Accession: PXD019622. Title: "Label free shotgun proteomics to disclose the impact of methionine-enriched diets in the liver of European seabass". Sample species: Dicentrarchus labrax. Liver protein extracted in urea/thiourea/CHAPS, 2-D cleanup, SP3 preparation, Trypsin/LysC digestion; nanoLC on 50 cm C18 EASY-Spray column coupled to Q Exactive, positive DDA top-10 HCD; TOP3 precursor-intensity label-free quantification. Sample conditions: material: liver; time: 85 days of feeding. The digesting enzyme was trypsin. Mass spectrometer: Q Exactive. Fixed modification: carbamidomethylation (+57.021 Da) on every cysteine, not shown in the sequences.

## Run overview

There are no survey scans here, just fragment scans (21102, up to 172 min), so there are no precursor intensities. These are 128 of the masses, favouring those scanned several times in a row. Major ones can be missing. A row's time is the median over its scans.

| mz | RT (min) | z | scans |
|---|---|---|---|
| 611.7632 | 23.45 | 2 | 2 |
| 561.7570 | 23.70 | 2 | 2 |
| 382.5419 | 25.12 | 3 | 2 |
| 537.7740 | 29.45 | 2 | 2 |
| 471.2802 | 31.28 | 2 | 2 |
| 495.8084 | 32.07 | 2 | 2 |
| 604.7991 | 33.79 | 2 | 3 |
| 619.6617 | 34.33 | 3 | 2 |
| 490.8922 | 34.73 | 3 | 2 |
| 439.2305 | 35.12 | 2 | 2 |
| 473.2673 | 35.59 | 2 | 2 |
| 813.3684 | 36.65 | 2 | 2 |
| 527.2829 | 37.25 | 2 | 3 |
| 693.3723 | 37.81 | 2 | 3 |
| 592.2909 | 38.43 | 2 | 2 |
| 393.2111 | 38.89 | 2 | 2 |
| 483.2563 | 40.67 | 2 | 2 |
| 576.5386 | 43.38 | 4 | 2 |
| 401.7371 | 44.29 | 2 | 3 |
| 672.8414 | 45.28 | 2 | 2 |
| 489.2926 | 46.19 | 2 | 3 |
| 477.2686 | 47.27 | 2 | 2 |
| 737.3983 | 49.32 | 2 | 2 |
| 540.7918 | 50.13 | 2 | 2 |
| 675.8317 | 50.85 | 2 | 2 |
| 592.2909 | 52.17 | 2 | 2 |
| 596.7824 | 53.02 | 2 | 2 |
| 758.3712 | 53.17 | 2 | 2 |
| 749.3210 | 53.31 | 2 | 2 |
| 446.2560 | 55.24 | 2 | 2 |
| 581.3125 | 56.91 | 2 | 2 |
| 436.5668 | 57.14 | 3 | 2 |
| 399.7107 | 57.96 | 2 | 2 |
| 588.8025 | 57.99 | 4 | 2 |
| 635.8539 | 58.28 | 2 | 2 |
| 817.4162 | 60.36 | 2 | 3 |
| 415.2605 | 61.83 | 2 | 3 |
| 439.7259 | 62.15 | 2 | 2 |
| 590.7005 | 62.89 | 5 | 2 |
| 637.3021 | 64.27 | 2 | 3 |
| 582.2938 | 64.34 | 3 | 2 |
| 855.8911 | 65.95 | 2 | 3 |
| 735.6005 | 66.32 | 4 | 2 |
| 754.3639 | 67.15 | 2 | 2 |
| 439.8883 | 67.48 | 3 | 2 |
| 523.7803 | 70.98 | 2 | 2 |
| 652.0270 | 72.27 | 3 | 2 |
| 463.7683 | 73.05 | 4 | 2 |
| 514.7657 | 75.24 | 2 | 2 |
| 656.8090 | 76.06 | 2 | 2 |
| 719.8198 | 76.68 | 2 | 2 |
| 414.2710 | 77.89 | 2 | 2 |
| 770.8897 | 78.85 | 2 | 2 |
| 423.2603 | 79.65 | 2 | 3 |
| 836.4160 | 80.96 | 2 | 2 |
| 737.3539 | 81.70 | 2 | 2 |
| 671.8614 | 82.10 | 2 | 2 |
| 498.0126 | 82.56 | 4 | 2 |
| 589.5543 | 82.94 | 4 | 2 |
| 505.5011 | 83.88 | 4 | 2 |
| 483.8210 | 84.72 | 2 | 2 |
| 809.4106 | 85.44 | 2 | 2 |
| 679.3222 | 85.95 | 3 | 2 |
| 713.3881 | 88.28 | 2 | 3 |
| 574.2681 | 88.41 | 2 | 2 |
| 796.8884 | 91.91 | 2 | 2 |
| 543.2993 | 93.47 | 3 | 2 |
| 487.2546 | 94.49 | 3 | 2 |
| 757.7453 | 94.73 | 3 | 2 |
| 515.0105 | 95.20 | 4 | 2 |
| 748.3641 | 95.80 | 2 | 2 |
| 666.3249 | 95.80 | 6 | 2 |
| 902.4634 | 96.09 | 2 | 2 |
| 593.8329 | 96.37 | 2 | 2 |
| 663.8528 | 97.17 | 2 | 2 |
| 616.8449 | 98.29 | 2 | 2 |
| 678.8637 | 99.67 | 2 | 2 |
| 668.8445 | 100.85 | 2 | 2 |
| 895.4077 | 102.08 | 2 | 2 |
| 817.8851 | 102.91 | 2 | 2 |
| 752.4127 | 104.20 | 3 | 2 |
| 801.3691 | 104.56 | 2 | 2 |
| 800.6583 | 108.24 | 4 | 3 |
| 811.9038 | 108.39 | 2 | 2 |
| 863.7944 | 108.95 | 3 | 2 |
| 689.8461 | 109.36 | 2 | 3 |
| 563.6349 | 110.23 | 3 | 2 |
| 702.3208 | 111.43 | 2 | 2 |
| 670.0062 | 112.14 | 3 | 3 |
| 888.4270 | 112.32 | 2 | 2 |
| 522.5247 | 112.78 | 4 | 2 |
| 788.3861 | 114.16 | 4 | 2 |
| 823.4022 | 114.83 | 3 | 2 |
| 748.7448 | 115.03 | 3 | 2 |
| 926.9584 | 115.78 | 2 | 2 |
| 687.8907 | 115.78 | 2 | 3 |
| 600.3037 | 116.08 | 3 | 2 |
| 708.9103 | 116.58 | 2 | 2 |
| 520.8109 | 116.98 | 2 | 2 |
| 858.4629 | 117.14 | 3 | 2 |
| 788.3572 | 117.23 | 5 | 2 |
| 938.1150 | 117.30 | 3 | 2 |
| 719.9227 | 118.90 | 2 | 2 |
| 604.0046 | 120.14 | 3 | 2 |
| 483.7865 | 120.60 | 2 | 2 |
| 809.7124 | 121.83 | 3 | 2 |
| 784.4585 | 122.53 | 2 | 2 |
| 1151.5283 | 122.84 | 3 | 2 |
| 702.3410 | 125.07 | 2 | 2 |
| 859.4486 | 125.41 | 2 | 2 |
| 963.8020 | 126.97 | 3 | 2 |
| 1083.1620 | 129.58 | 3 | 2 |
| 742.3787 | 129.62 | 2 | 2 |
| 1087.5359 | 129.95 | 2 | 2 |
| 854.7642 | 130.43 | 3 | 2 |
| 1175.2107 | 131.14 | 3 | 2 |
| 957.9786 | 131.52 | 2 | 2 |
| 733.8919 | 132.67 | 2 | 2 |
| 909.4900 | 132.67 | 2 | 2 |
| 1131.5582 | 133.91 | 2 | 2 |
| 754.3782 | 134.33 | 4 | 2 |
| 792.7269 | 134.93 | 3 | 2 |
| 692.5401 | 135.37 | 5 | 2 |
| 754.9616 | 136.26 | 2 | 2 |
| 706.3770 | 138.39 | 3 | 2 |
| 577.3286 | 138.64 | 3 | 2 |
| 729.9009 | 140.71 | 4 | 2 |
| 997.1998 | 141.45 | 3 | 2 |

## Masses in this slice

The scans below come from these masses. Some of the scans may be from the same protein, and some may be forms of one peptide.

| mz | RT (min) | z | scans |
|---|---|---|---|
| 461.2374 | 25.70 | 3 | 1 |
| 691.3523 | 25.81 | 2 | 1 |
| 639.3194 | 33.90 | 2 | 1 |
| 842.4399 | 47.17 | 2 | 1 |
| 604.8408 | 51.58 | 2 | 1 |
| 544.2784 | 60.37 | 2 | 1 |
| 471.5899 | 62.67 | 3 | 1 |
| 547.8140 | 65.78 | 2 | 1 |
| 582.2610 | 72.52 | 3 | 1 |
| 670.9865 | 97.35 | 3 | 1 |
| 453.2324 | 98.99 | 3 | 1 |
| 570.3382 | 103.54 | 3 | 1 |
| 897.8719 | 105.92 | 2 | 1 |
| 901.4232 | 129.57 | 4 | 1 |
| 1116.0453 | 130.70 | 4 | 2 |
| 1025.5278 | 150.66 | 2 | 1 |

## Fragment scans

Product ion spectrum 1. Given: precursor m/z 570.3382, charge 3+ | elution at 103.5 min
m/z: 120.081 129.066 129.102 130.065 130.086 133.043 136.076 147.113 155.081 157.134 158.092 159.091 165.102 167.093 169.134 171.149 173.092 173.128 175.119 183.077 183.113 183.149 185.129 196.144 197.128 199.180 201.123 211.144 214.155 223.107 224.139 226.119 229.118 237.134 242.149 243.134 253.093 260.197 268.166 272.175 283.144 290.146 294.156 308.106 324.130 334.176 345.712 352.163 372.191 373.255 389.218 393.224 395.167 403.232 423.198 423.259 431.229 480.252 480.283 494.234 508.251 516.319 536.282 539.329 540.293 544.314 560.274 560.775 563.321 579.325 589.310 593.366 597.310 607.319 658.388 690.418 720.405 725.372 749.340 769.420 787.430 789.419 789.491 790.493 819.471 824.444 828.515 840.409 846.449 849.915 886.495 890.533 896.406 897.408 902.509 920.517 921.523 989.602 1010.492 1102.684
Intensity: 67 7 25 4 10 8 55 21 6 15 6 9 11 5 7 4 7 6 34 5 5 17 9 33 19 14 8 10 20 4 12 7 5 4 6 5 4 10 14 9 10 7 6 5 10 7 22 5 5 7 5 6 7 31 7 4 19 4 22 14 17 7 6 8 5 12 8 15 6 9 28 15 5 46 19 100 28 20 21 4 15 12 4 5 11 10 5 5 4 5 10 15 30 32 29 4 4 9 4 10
Sequence: IAADHVIVTVPLGYLK 98%
From: Amine oxidase domain-containing protein (A0A8C4GF14)
Labelled peaks: 129.102 [y1-H2O], 130.086 [y1-NH3], 136.076 [Imm-Y], 147.113 [y1], 157.134 [a2], 185.129 [b2], 260.197 [y2], 268.166 [PLG internal], 324.130 [ADH internal], 334.176 [LGY internal], 345.712 [y6(2+)], 352.163 [DHV internal], 395.167 [AADH internal], 423.198 [ADHV internal], 423.259 [y3], 431.229 [PLGY internal], 480.283 [y4], 508.251 [b5], 544.314 [PLGYL internal], 579.325 [a6], 589.310 [b6-H2O], 593.366 [y5], 607.319 [b6], 690.418 [y6], 720.405 [b7], 789.491 [y7], 819.471 [b8], 890.533 [y8], 902.509 [b9-H2O], 920.517 [b9], 921.523 [b9+i], 989.602 [y9], 1102.684 [y10]

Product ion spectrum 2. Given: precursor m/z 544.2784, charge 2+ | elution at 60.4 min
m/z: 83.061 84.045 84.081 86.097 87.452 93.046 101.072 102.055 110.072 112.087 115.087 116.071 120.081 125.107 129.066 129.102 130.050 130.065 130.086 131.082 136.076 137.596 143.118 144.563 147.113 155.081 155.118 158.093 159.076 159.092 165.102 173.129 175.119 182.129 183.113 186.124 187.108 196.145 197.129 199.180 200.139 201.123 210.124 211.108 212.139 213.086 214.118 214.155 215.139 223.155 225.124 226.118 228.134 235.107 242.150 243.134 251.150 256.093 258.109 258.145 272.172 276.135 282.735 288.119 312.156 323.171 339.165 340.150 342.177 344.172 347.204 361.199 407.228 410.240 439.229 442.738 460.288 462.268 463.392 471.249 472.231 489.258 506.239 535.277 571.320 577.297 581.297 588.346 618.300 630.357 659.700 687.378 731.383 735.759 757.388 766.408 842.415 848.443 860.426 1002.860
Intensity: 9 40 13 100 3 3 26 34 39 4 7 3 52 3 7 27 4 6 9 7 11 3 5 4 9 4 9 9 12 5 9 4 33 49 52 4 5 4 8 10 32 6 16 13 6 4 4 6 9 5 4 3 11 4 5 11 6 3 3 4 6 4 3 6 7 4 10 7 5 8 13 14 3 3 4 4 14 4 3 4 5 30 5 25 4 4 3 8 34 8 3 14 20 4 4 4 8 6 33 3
Sequence: QVELEQWR 99%
From: Cytochrome c oxidase assembly factor 3 (A0A8P4KI71)
Labelled peaks: 84.045 [Imm-E-H2O], 86.097 [Imm-L/I], 101.072 [a1], 102.055 [Imm-E], 112.087 [Imm-R-NH3], 158.093 [y1-NH3], 159.092 [Imm-W], 175.119 [y1], 200.139 [a2], 210.124 [b2-H2O], 211.108 [b2-NH3], 228.134 [b2], 339.165 [b3-H2O], 340.150 [b3-NH3], 344.172 [y2-NH3], 361.199 [y2], 471.249 [y7-H2O(2+)], 472.231 [y3-NH3], 489.258 [y3], 535.277 [parent-H2O(2+)], 581.297 [b5-H2O], 618.300 [y4], 731.383 [y5], 842.415 [y6-H2O], 860.426 [y6]

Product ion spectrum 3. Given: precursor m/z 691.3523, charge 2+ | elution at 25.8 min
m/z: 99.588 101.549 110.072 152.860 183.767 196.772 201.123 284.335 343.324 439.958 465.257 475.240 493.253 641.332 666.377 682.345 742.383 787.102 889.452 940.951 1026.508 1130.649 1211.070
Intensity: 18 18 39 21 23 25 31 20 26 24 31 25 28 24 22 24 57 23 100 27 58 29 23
Sequence: AGGGIHFTVEHTR 90%
From: Probable imidazolonepropionase (amdhd1, A0A8P4KDE5)
Labelled peaks: 110.072 [Imm-H], 201.123 [TV internal], 465.257 [a6], 475.240 [b6-H2O], 493.253 [b6], 641.332 [y5], 682.345 [parent-H2O(2+)], 742.383 [y6], 889.452 [y7], 1026.508 [y8]

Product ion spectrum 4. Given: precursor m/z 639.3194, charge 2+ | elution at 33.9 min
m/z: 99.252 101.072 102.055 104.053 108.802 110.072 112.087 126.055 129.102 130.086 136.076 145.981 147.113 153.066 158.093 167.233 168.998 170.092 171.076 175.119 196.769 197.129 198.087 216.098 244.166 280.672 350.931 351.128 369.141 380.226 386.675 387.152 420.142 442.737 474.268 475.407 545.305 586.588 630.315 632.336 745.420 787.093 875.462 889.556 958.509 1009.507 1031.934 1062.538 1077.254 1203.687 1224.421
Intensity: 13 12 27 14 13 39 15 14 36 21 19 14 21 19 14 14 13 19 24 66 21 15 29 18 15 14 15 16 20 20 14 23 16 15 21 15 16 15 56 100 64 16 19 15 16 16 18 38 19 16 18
Sequence: QSSTEISAAVER 99%
From: Proline-rich coiled-coil 2A (prrc2a, A0A8C4GJW8)
Labelled peaks: 101.072 [a1], 102.055 [Imm-E], 112.087 [Imm-R-NH3], 158.093 [y1-NH3], 175.119 [y1], 198.087 [b2-H2O], 216.098 [b2], 387.152 [b4-NH3], 474.268 [y4], 545.305 [y5], 630.315 [parent-H2O(2+)], 632.336 [y6], 745.420 [y7], 1062.538 [y10]

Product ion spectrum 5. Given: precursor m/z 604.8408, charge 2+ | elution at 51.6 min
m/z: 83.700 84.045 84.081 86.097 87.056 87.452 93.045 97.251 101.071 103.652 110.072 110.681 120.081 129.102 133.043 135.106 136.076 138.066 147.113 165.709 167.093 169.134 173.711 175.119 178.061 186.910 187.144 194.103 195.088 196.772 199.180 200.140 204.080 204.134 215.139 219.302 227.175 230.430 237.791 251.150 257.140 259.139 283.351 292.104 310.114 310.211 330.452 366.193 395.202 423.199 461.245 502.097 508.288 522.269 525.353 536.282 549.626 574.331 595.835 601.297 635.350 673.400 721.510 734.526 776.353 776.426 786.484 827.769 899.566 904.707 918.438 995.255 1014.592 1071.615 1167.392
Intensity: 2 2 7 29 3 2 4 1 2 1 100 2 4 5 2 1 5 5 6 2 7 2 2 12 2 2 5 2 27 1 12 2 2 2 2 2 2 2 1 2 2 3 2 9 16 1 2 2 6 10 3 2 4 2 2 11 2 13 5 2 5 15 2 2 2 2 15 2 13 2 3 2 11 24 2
Sequence: HGDLLVLNATR 99%
From: Probable imidazolonepropionase (amdhd1, A0A8P4KDE5)
Labelled peaks: 86.097 [Imm-L/I], 87.056 [Imm-N], 110.072 [Imm-H], 167.093 [a2], 175.119 [y1], 195.088 [b2], 199.180 [LL-CO internal], 227.175 [LL internal], 259.139 [y2-NH3], 292.104 [b3-H2O], 310.114 [b3], 395.202 [a4], 423.199 [b4], 461.245 [y4], 508.288 [a5], 536.282 [b5], 574.331 [y5], 595.835 [parent-H2O(2+)], 635.350 [b6], 673.400 [y6], 786.484 [y7], 899.566 [y8], 1014.592 [y9], 1071.615 [y10]

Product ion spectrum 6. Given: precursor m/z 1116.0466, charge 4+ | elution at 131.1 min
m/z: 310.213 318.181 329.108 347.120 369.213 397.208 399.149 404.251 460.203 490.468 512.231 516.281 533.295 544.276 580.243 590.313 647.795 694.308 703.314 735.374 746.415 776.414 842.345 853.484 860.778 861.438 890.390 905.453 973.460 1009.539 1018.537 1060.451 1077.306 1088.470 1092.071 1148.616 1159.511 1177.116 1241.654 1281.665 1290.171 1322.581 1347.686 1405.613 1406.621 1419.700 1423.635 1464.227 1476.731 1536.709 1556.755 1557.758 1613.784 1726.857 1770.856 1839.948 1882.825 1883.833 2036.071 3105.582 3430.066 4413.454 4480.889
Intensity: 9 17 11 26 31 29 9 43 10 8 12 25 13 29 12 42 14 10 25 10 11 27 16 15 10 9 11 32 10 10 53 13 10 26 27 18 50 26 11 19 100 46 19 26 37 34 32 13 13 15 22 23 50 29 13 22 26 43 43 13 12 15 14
Sequence: no peptide assigned

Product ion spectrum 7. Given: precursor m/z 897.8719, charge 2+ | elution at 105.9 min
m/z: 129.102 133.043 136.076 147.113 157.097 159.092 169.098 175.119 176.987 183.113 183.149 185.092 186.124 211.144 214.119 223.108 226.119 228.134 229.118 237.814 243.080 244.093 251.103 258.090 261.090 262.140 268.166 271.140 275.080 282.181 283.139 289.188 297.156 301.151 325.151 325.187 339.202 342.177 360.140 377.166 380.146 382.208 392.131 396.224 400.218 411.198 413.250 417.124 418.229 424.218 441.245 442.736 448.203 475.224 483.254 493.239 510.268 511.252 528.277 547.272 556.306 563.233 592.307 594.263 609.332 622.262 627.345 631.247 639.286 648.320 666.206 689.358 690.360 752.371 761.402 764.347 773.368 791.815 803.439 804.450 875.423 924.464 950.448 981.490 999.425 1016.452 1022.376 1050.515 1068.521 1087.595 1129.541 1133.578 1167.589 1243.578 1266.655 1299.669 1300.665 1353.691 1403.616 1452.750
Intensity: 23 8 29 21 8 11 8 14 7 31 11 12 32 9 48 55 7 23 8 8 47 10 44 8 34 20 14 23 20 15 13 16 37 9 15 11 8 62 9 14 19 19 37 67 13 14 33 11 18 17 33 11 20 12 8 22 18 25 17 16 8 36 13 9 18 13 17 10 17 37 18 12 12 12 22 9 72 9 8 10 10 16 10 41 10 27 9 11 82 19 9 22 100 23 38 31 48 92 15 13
Sequence: (+42.01)-SMMCGGLNEPIDADDK 99%
From: Cystatin-B (CYTB, E6ZIU0)
Labelled peaks: 129.102 [y1-H2O], 133.043 [Imm-C(cam)], 147.113 [y1], 243.080 [b2-H2O], 261.090 [b2], 262.140 [y2], 360.140 [y3-NH3], 377.166 [y3], 392.131 [b3], 448.203 [y4], 563.233 [y5], 666.206 [b6], 773.368 [y7], 999.425 [y9-NH3], 1016.452 [y9], 1022.376 [b9], 1129.541 [y10], 1243.578 [y12], 1403.616 [y13]

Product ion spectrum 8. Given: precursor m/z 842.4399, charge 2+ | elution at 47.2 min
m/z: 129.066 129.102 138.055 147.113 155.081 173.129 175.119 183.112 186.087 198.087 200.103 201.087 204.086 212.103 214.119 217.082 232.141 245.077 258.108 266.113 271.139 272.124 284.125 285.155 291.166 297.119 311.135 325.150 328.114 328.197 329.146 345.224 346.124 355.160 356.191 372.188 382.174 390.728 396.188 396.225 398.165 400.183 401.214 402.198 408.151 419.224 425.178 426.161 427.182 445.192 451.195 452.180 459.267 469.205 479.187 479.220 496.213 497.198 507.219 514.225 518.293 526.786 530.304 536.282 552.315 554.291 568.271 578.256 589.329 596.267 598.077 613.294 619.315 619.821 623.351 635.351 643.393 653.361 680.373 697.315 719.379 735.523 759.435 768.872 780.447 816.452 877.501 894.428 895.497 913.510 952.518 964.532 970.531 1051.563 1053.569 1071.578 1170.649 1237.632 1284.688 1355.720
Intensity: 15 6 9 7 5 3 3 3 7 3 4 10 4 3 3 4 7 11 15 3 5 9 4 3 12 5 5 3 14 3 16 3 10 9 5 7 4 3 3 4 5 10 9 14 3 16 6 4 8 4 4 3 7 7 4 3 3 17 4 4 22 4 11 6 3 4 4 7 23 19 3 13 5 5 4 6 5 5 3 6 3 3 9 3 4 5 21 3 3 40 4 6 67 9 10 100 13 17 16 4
Sequence: GAEAANVTGPGGIAVQGSK 99%
From: Y box binding protein 1 (ybx1, A0A8C4E8V4)
Labelled peaks: 129.066 [b2], 129.102 [y1-H2O], 147.113 [y1], 155.081 [GP internal], 186.087 [AN internal], 201.087 [AE internal], 212.103 [GPG internal], 214.119 [NV internal], 258.108 [b3], 272.124 [AEA internal], 285.155 [ANV internal], 291.166 [y3], 311.135 [b4-H2O], 329.146 [b4], 356.191 [AANV internal], 372.188 [a5], 382.174 [b5-H2O], 396.225 [PGGIA internal], 400.183 [b5], 401.214 [y4-H2O], 402.198 [y4-NH3], 419.224 [y4], 496.213 [b6-H2O], 497.198 [b6-NH3], 514.225 [b6], 518.293 [y5], 589.329 [y6], 596.267 [b7-NH3], 613.294 [b7], 697.315 [b8-NH3], 759.435 [y8], 816.452 [y9], 895.497 [y10-H2O], 913.510 [y10], 952.518 [y11-H2O], 970.531 [y11], 1053.569 [y12-H2O], 1071.578 [y12], 1170.649 [y13], 1284.688 [y14], 1355.720 [y15]
Probable co-eluting peptide: DETVGESSPHIANIGR/2 at m/z 841.41, with 175.119 [y1], 232.141 [y2], 245.077 [b2], 345.224 [y3], 346.124 [b3], 445.192 [b4], 459.267 [y4], 530.304 [y5], 780.447 [y7], 877.501 [y8], 964.532 [y9], 1051.563 [y10], 1237.632 [y12]

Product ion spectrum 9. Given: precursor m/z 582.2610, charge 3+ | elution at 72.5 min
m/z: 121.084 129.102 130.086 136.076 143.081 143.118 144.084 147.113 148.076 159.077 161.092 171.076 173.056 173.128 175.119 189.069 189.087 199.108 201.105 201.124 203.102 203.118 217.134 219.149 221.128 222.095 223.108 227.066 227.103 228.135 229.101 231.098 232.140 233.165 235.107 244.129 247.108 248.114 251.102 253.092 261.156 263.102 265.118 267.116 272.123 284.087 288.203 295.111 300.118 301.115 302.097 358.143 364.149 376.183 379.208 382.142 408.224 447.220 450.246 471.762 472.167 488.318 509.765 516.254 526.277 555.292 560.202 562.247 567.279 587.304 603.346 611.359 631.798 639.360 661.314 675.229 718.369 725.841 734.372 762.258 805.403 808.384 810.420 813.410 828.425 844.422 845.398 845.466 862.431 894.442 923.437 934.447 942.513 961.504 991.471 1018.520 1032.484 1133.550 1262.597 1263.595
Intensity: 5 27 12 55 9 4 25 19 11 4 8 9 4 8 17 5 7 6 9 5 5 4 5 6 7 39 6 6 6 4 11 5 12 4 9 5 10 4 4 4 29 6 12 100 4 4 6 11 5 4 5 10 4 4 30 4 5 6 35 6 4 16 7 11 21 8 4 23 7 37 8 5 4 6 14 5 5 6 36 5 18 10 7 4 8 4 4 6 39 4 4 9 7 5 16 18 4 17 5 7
Sequence: MYSTEDGVQFHAFGR 99%
From: 116 kDa U5 small nuclear ribonucleoprotein component (eftud2, A0A8C4NSU7)
Labelled peaks: 136.076 [Imm-Y], 161.092 [ST-CO internal], 171.076 [ST-H2O internal], 173.056 [DG internal], 175.119 [y1], 189.087 [ST internal], 203.102 [TE-CO internal], 223.108 [YS-CO internal], 228.135 [VQ internal], 231.098 [TE internal], 232.140 [y2], 251.102 [YS internal], 267.116 [a2], 272.123 [DGV internal], 284.087 [EDG-H2O internal], 295.111 [b2], 302.097 [EDG internal], 379.208 [y3], 382.142 [b3], 450.246 [y4], 509.765 [y9(2+)], 567.279 [y10(2+)], 587.304 [y5], 631.798 [y11(2+)], 725.841 [y13(2+)], 734.372 [y6], 845.398 [y7-NH3], 862.431 [y7], 961.504 [y8], 1018.520 [y9], 1133.550 [y10], 1262.597 [y11], 1263.595 [y11+i]

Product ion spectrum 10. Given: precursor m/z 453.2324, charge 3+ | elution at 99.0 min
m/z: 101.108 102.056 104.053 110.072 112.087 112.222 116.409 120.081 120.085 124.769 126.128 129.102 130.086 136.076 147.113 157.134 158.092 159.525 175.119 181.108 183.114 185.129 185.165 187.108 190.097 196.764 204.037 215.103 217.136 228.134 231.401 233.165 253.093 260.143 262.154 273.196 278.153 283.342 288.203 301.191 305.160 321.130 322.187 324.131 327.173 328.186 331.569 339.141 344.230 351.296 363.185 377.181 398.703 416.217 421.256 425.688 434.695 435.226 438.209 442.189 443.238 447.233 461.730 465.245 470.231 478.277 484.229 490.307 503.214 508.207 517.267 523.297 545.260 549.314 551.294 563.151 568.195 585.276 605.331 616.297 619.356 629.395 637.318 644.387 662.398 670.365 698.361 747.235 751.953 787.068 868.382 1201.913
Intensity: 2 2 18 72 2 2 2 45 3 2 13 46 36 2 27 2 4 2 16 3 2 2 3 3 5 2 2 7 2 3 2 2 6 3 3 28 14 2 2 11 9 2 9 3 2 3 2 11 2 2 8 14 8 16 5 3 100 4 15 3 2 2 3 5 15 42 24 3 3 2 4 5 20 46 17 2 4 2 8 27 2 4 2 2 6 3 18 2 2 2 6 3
Sequence: none found

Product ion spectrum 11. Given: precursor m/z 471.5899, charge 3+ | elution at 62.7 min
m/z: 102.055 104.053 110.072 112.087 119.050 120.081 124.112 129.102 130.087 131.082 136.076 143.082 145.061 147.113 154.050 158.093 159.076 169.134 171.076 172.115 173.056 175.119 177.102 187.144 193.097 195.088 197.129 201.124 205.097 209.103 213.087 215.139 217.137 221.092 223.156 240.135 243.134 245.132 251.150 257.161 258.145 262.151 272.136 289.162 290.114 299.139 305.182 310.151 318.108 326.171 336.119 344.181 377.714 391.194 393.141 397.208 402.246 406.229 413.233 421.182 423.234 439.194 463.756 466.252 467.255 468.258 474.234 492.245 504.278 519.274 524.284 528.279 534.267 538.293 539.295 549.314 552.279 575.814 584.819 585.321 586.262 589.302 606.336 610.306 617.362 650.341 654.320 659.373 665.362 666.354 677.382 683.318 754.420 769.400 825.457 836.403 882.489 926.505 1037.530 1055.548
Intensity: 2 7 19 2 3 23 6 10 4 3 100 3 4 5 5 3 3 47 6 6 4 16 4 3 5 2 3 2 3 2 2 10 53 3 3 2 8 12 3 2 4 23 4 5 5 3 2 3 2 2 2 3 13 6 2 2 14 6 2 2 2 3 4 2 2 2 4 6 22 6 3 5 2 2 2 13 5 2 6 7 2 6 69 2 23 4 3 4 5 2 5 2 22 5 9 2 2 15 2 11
Sequence: IMIETAHIIESR 99%
From: Aldehyde dehydrogenase 9 family, member A1b (A0A8P4KI66)
Labelled peaks: 102.055 [Imm-E], 104.053 [Imm-M], 110.072 [Imm-H], 112.087 [Imm-R-NH3], 158.093 [y1-NH3], 175.119 [y1], 217.137 [a2], 245.132 [b2], 262.151 [y2], 310.151 [TAH internal], 326.171 [IET-H2O internal], 344.181 [IET internal], 377.714 [y6(2+)], 391.194 [y3], 413.233 [y7(2+)], 423.234 [TAHI internal], 439.194 [ETAH internal], 463.756 [y8(2+)], 504.278 [y4], 519.274 [y9-H2O(2+)], 528.279 [y9(2+)], 575.814 [y10-H2O(2+)], 584.819 [y10(2+)], 585.321 [y10(2+)+i], 617.362 [y5], 650.341 [y11(2+)], 754.420 [y6], 825.457 [y7], 926.505 [y8], 1037.530 [y9-H2O], 1055.548 [y9]

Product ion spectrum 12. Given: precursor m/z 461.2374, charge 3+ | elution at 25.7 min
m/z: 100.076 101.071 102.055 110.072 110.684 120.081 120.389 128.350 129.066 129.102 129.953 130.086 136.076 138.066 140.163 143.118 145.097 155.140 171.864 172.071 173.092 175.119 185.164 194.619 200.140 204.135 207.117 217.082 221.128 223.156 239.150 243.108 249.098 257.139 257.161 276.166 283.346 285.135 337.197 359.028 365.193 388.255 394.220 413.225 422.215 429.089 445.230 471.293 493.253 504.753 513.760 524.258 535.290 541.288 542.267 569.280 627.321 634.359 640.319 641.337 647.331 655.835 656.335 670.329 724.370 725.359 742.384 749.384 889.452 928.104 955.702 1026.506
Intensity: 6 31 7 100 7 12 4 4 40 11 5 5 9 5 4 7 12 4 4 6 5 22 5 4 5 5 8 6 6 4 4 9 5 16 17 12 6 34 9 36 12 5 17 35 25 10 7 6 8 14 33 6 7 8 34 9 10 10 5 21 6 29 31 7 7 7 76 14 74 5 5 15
The same neutral mass as scan 3, in a different charge state and at about the same time. Recurring here: that scan's b6, y5, y6, y7 and y8.
Sequence: AGGGIHFTVEHTR 99%
From: Probable imidazolonepropionase (amdhd1, A0A8P4KDE5)
Labelled peaks: 101.071 [a2], 102.055 [Imm-E], 110.072 [Imm-H], 120.081 [Imm-F], 129.066 [b2], 172.071 [GGG internal], 175.119 [y1], 207.117 [y3(2+)], 243.108 [b4], 257.139 [HF-CO internal], 276.166 [y2], 285.135 [HF internal], 365.193 [GGIH internal], 413.225 [y3], 445.230 [y7(2+)], 493.253 [b6], 504.753 [y8-H2O(2+)], 513.760 [y8(2+)], 524.258 [y4-H2O], 542.267 [y4], 627.321 [y11(2+)], 640.319 [b7], 641.337 [y5], 655.835 [y12(2+)], 656.335 [y12(2+)+i], 724.370 [y6-H2O], 725.359 [y6-NH3], 742.384 [y6], 889.452 [y7], 1026.506 [y8]

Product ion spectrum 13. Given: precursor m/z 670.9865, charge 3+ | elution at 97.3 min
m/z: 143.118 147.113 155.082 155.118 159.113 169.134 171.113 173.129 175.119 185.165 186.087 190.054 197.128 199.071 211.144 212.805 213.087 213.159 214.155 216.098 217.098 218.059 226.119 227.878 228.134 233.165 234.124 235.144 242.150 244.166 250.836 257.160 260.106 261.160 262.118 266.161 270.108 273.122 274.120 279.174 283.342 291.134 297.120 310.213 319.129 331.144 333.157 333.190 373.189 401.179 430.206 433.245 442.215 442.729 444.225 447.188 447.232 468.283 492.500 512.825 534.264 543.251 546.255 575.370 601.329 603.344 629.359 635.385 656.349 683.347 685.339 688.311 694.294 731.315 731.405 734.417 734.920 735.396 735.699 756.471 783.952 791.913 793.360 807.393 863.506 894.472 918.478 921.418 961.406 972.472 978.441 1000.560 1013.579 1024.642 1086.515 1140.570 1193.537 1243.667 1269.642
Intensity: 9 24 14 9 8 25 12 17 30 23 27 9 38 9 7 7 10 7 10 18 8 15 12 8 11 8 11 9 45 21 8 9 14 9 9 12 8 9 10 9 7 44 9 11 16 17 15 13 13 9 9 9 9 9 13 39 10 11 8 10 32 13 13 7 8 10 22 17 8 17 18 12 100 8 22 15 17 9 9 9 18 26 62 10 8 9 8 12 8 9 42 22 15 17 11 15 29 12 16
Sequence: GALMANFLSQGQVCSNGTR 99%
From: Aldehyde dehydrogenase 9 family, member A1b (A0A8P4KI66)
Labelled peaks: 175.119 [y1], 214.155 [a3], 242.150 [b3], 273.122 [SQG internal], 333.157 [ANF internal], 333.190 [y3], 373.189 [b4], 401.179 [SQGQ internal], 430.206 [y4-NH3], 444.225 [b5], 447.232 [y4], 534.264 [y5], 688.311 [b7-NH3], 694.294 [y6], 793.360 [y7], 921.418 [y8], 961.406 [y9-NH3], 978.441 [y9], 1193.537 [y11]

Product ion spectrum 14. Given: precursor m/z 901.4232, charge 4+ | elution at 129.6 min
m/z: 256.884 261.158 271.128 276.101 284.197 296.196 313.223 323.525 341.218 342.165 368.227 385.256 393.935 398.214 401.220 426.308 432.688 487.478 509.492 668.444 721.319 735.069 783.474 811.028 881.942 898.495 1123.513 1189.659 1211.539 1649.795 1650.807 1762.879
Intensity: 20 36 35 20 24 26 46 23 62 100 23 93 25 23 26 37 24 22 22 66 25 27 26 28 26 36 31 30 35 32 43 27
Sequence: no peptide assigned

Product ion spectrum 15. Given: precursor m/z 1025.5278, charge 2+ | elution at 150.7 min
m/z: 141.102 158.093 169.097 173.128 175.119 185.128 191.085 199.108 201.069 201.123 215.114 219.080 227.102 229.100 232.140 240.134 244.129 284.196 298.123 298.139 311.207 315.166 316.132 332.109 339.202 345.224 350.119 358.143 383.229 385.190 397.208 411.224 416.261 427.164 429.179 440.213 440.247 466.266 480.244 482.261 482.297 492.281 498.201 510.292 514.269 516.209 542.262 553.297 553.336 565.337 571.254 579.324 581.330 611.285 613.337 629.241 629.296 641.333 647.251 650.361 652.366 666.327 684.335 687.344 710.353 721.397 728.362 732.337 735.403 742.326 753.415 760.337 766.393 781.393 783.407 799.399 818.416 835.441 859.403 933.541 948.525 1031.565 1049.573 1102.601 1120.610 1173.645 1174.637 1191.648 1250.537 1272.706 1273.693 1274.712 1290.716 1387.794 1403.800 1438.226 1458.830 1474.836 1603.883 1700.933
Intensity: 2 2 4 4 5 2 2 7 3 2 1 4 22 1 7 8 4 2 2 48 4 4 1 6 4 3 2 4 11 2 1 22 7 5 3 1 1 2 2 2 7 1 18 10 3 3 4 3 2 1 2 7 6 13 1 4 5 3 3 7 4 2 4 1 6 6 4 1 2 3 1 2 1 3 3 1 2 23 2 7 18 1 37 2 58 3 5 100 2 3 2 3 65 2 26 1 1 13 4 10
Sequence: MSMPEALVAATINAAYALGR 99%
From: Probable imidazolonepropionase (amdhd1, A0A8P4KDE5)
Labelled peaks: 158.093 [y1-NH3], 175.119 [y1], 185.128 [AL internal], 191.085 [a2], 199.108 [PE-CO internal], 201.069 [b2-H2O], 215.114 [y2-NH3], 219.080 [b2], 227.102 [PE internal], 229.100 [MP internal], 232.140 [y2], 244.129 [AAT internal], 284.196 [ALV internal], 298.123 [SMP-H2O internal], 298.139 [PEA internal], 316.132 [SMP internal], 332.109 [b3-H2O], 345.224 [y3], 350.119 [b3], 358.143 [MPE internal], 411.224 [PEAL internal], 416.261 [y4], 429.179 [MPEA internal], 510.292 [PEALV internal], 579.324 [y5], 581.330 [PEALVA internal], 629.241 [b6-H2O], 647.251 [b6], 650.361 [y6], 721.397 [y7], 732.337 [a7], 742.326 [b7-H2O], 760.337 [b7], 818.416 [y8-NH3], 835.441 [y8], 859.403 [b8], 948.525 [y9], 1031.565 [y10-H2O], 1049.573 [y10], 1102.601 [y11-H2O], 1120.610 [y11], 1173.645 [y12-H2O], 1191.648 [y12], 1272.706 [y13-H2O], 1273.693 [y13-NH3], 1290.716 [y13], 1403.800 [y14], 1474.836 [y15], 1603.883 [y16], 1700.933 [y17]

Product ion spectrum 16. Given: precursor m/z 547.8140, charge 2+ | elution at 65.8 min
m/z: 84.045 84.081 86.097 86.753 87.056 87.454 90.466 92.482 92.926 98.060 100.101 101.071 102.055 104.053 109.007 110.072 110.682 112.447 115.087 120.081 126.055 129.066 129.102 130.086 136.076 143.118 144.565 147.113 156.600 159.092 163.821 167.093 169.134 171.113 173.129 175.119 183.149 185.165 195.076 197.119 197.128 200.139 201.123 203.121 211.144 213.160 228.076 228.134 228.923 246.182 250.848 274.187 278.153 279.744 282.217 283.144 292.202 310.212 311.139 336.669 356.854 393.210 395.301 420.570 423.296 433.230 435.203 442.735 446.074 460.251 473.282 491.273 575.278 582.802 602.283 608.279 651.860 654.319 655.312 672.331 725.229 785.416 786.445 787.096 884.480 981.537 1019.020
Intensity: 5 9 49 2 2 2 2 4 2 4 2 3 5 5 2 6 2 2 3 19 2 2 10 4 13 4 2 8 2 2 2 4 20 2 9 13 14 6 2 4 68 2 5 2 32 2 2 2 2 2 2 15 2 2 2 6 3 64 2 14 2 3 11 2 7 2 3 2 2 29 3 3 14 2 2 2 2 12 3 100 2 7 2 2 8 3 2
Sequence: LPVSSPIPER 85%
From: Exostosin-2 (ext2, A0A8C4HJ95)
Labelled peaks: 84.045 [Imm-E-H2O], 86.097 [Imm-L/I], 102.055 [Imm-E], 175.119 [y1], 183.149 [a2], 211.144 [b2], 282.217 [a3], 292.202 [b3-H2O], 310.212 [b3], 393.210 [y7(2+)], 491.273 [y9(2+)], 785.416 [y7], 884.480 [y8], 981.537 [y9]

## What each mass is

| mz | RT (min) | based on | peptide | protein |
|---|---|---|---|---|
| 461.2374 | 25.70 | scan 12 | AGGGIHFTVEHTR | amdhd1 |
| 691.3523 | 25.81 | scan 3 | AGGGIHFTVEHTR | amdhd1 |
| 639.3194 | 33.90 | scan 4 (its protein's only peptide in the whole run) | QSSTEISAAVER | prrc2a (rests on one peptide) |
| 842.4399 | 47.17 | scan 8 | GAEAANVTGPGGIAVQGSK | ybx1 |
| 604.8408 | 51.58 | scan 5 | HGDLLVLNATR | amdhd1 |
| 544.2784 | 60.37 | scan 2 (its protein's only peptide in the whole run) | QVELEQWR | Cytochrome c oxidase assembly factor 3 (A0A8P4KI71) (rests on one peptide) |
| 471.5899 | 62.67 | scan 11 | IMIETAHIIESR | Aldehyde dehydrogenase 9 family, member A1b (A0A8P4KI66) |
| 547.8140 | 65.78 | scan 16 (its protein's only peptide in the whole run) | LPVSSPIPER | ext2 (rests on one peptide) |
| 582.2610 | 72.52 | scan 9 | MYSTEDGVQFHAFGR | eftud2 |
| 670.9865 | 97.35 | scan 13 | GALMANFLSQGQVCSNGTR | Aldehyde dehydrogenase 9 family, member A1b (A0A8P4KI66) |
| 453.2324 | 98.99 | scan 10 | unknown | - |
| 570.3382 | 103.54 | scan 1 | IAADHVIVTVPLGYLK | Amine oxidase domain-containing protein (A0A8C4GF14) |
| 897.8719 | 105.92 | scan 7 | (+42.01)-SMMCGGLNEPIDADDK | CYTB |
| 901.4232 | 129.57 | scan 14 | unknown | - |
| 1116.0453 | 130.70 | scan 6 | unknown | - |
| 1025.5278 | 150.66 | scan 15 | MSMPEALVAATINAAYALGR | amdhd1 |

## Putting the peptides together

- Scans 3, 5, 12 and 15: 3 peptides of Probable imidazolonepropionase (amdhd1, A0A8P4KDE5). These scans cover residues 115-127, 357-376 and 388-398 of its 432 residues.
- Scans 11 and 13: 2 peptides of Aldehyde dehydrogenase 9 family, member A1b (A0A8P4KI66). These scans cover residues 99-110 and 327-345 of its 546 residues.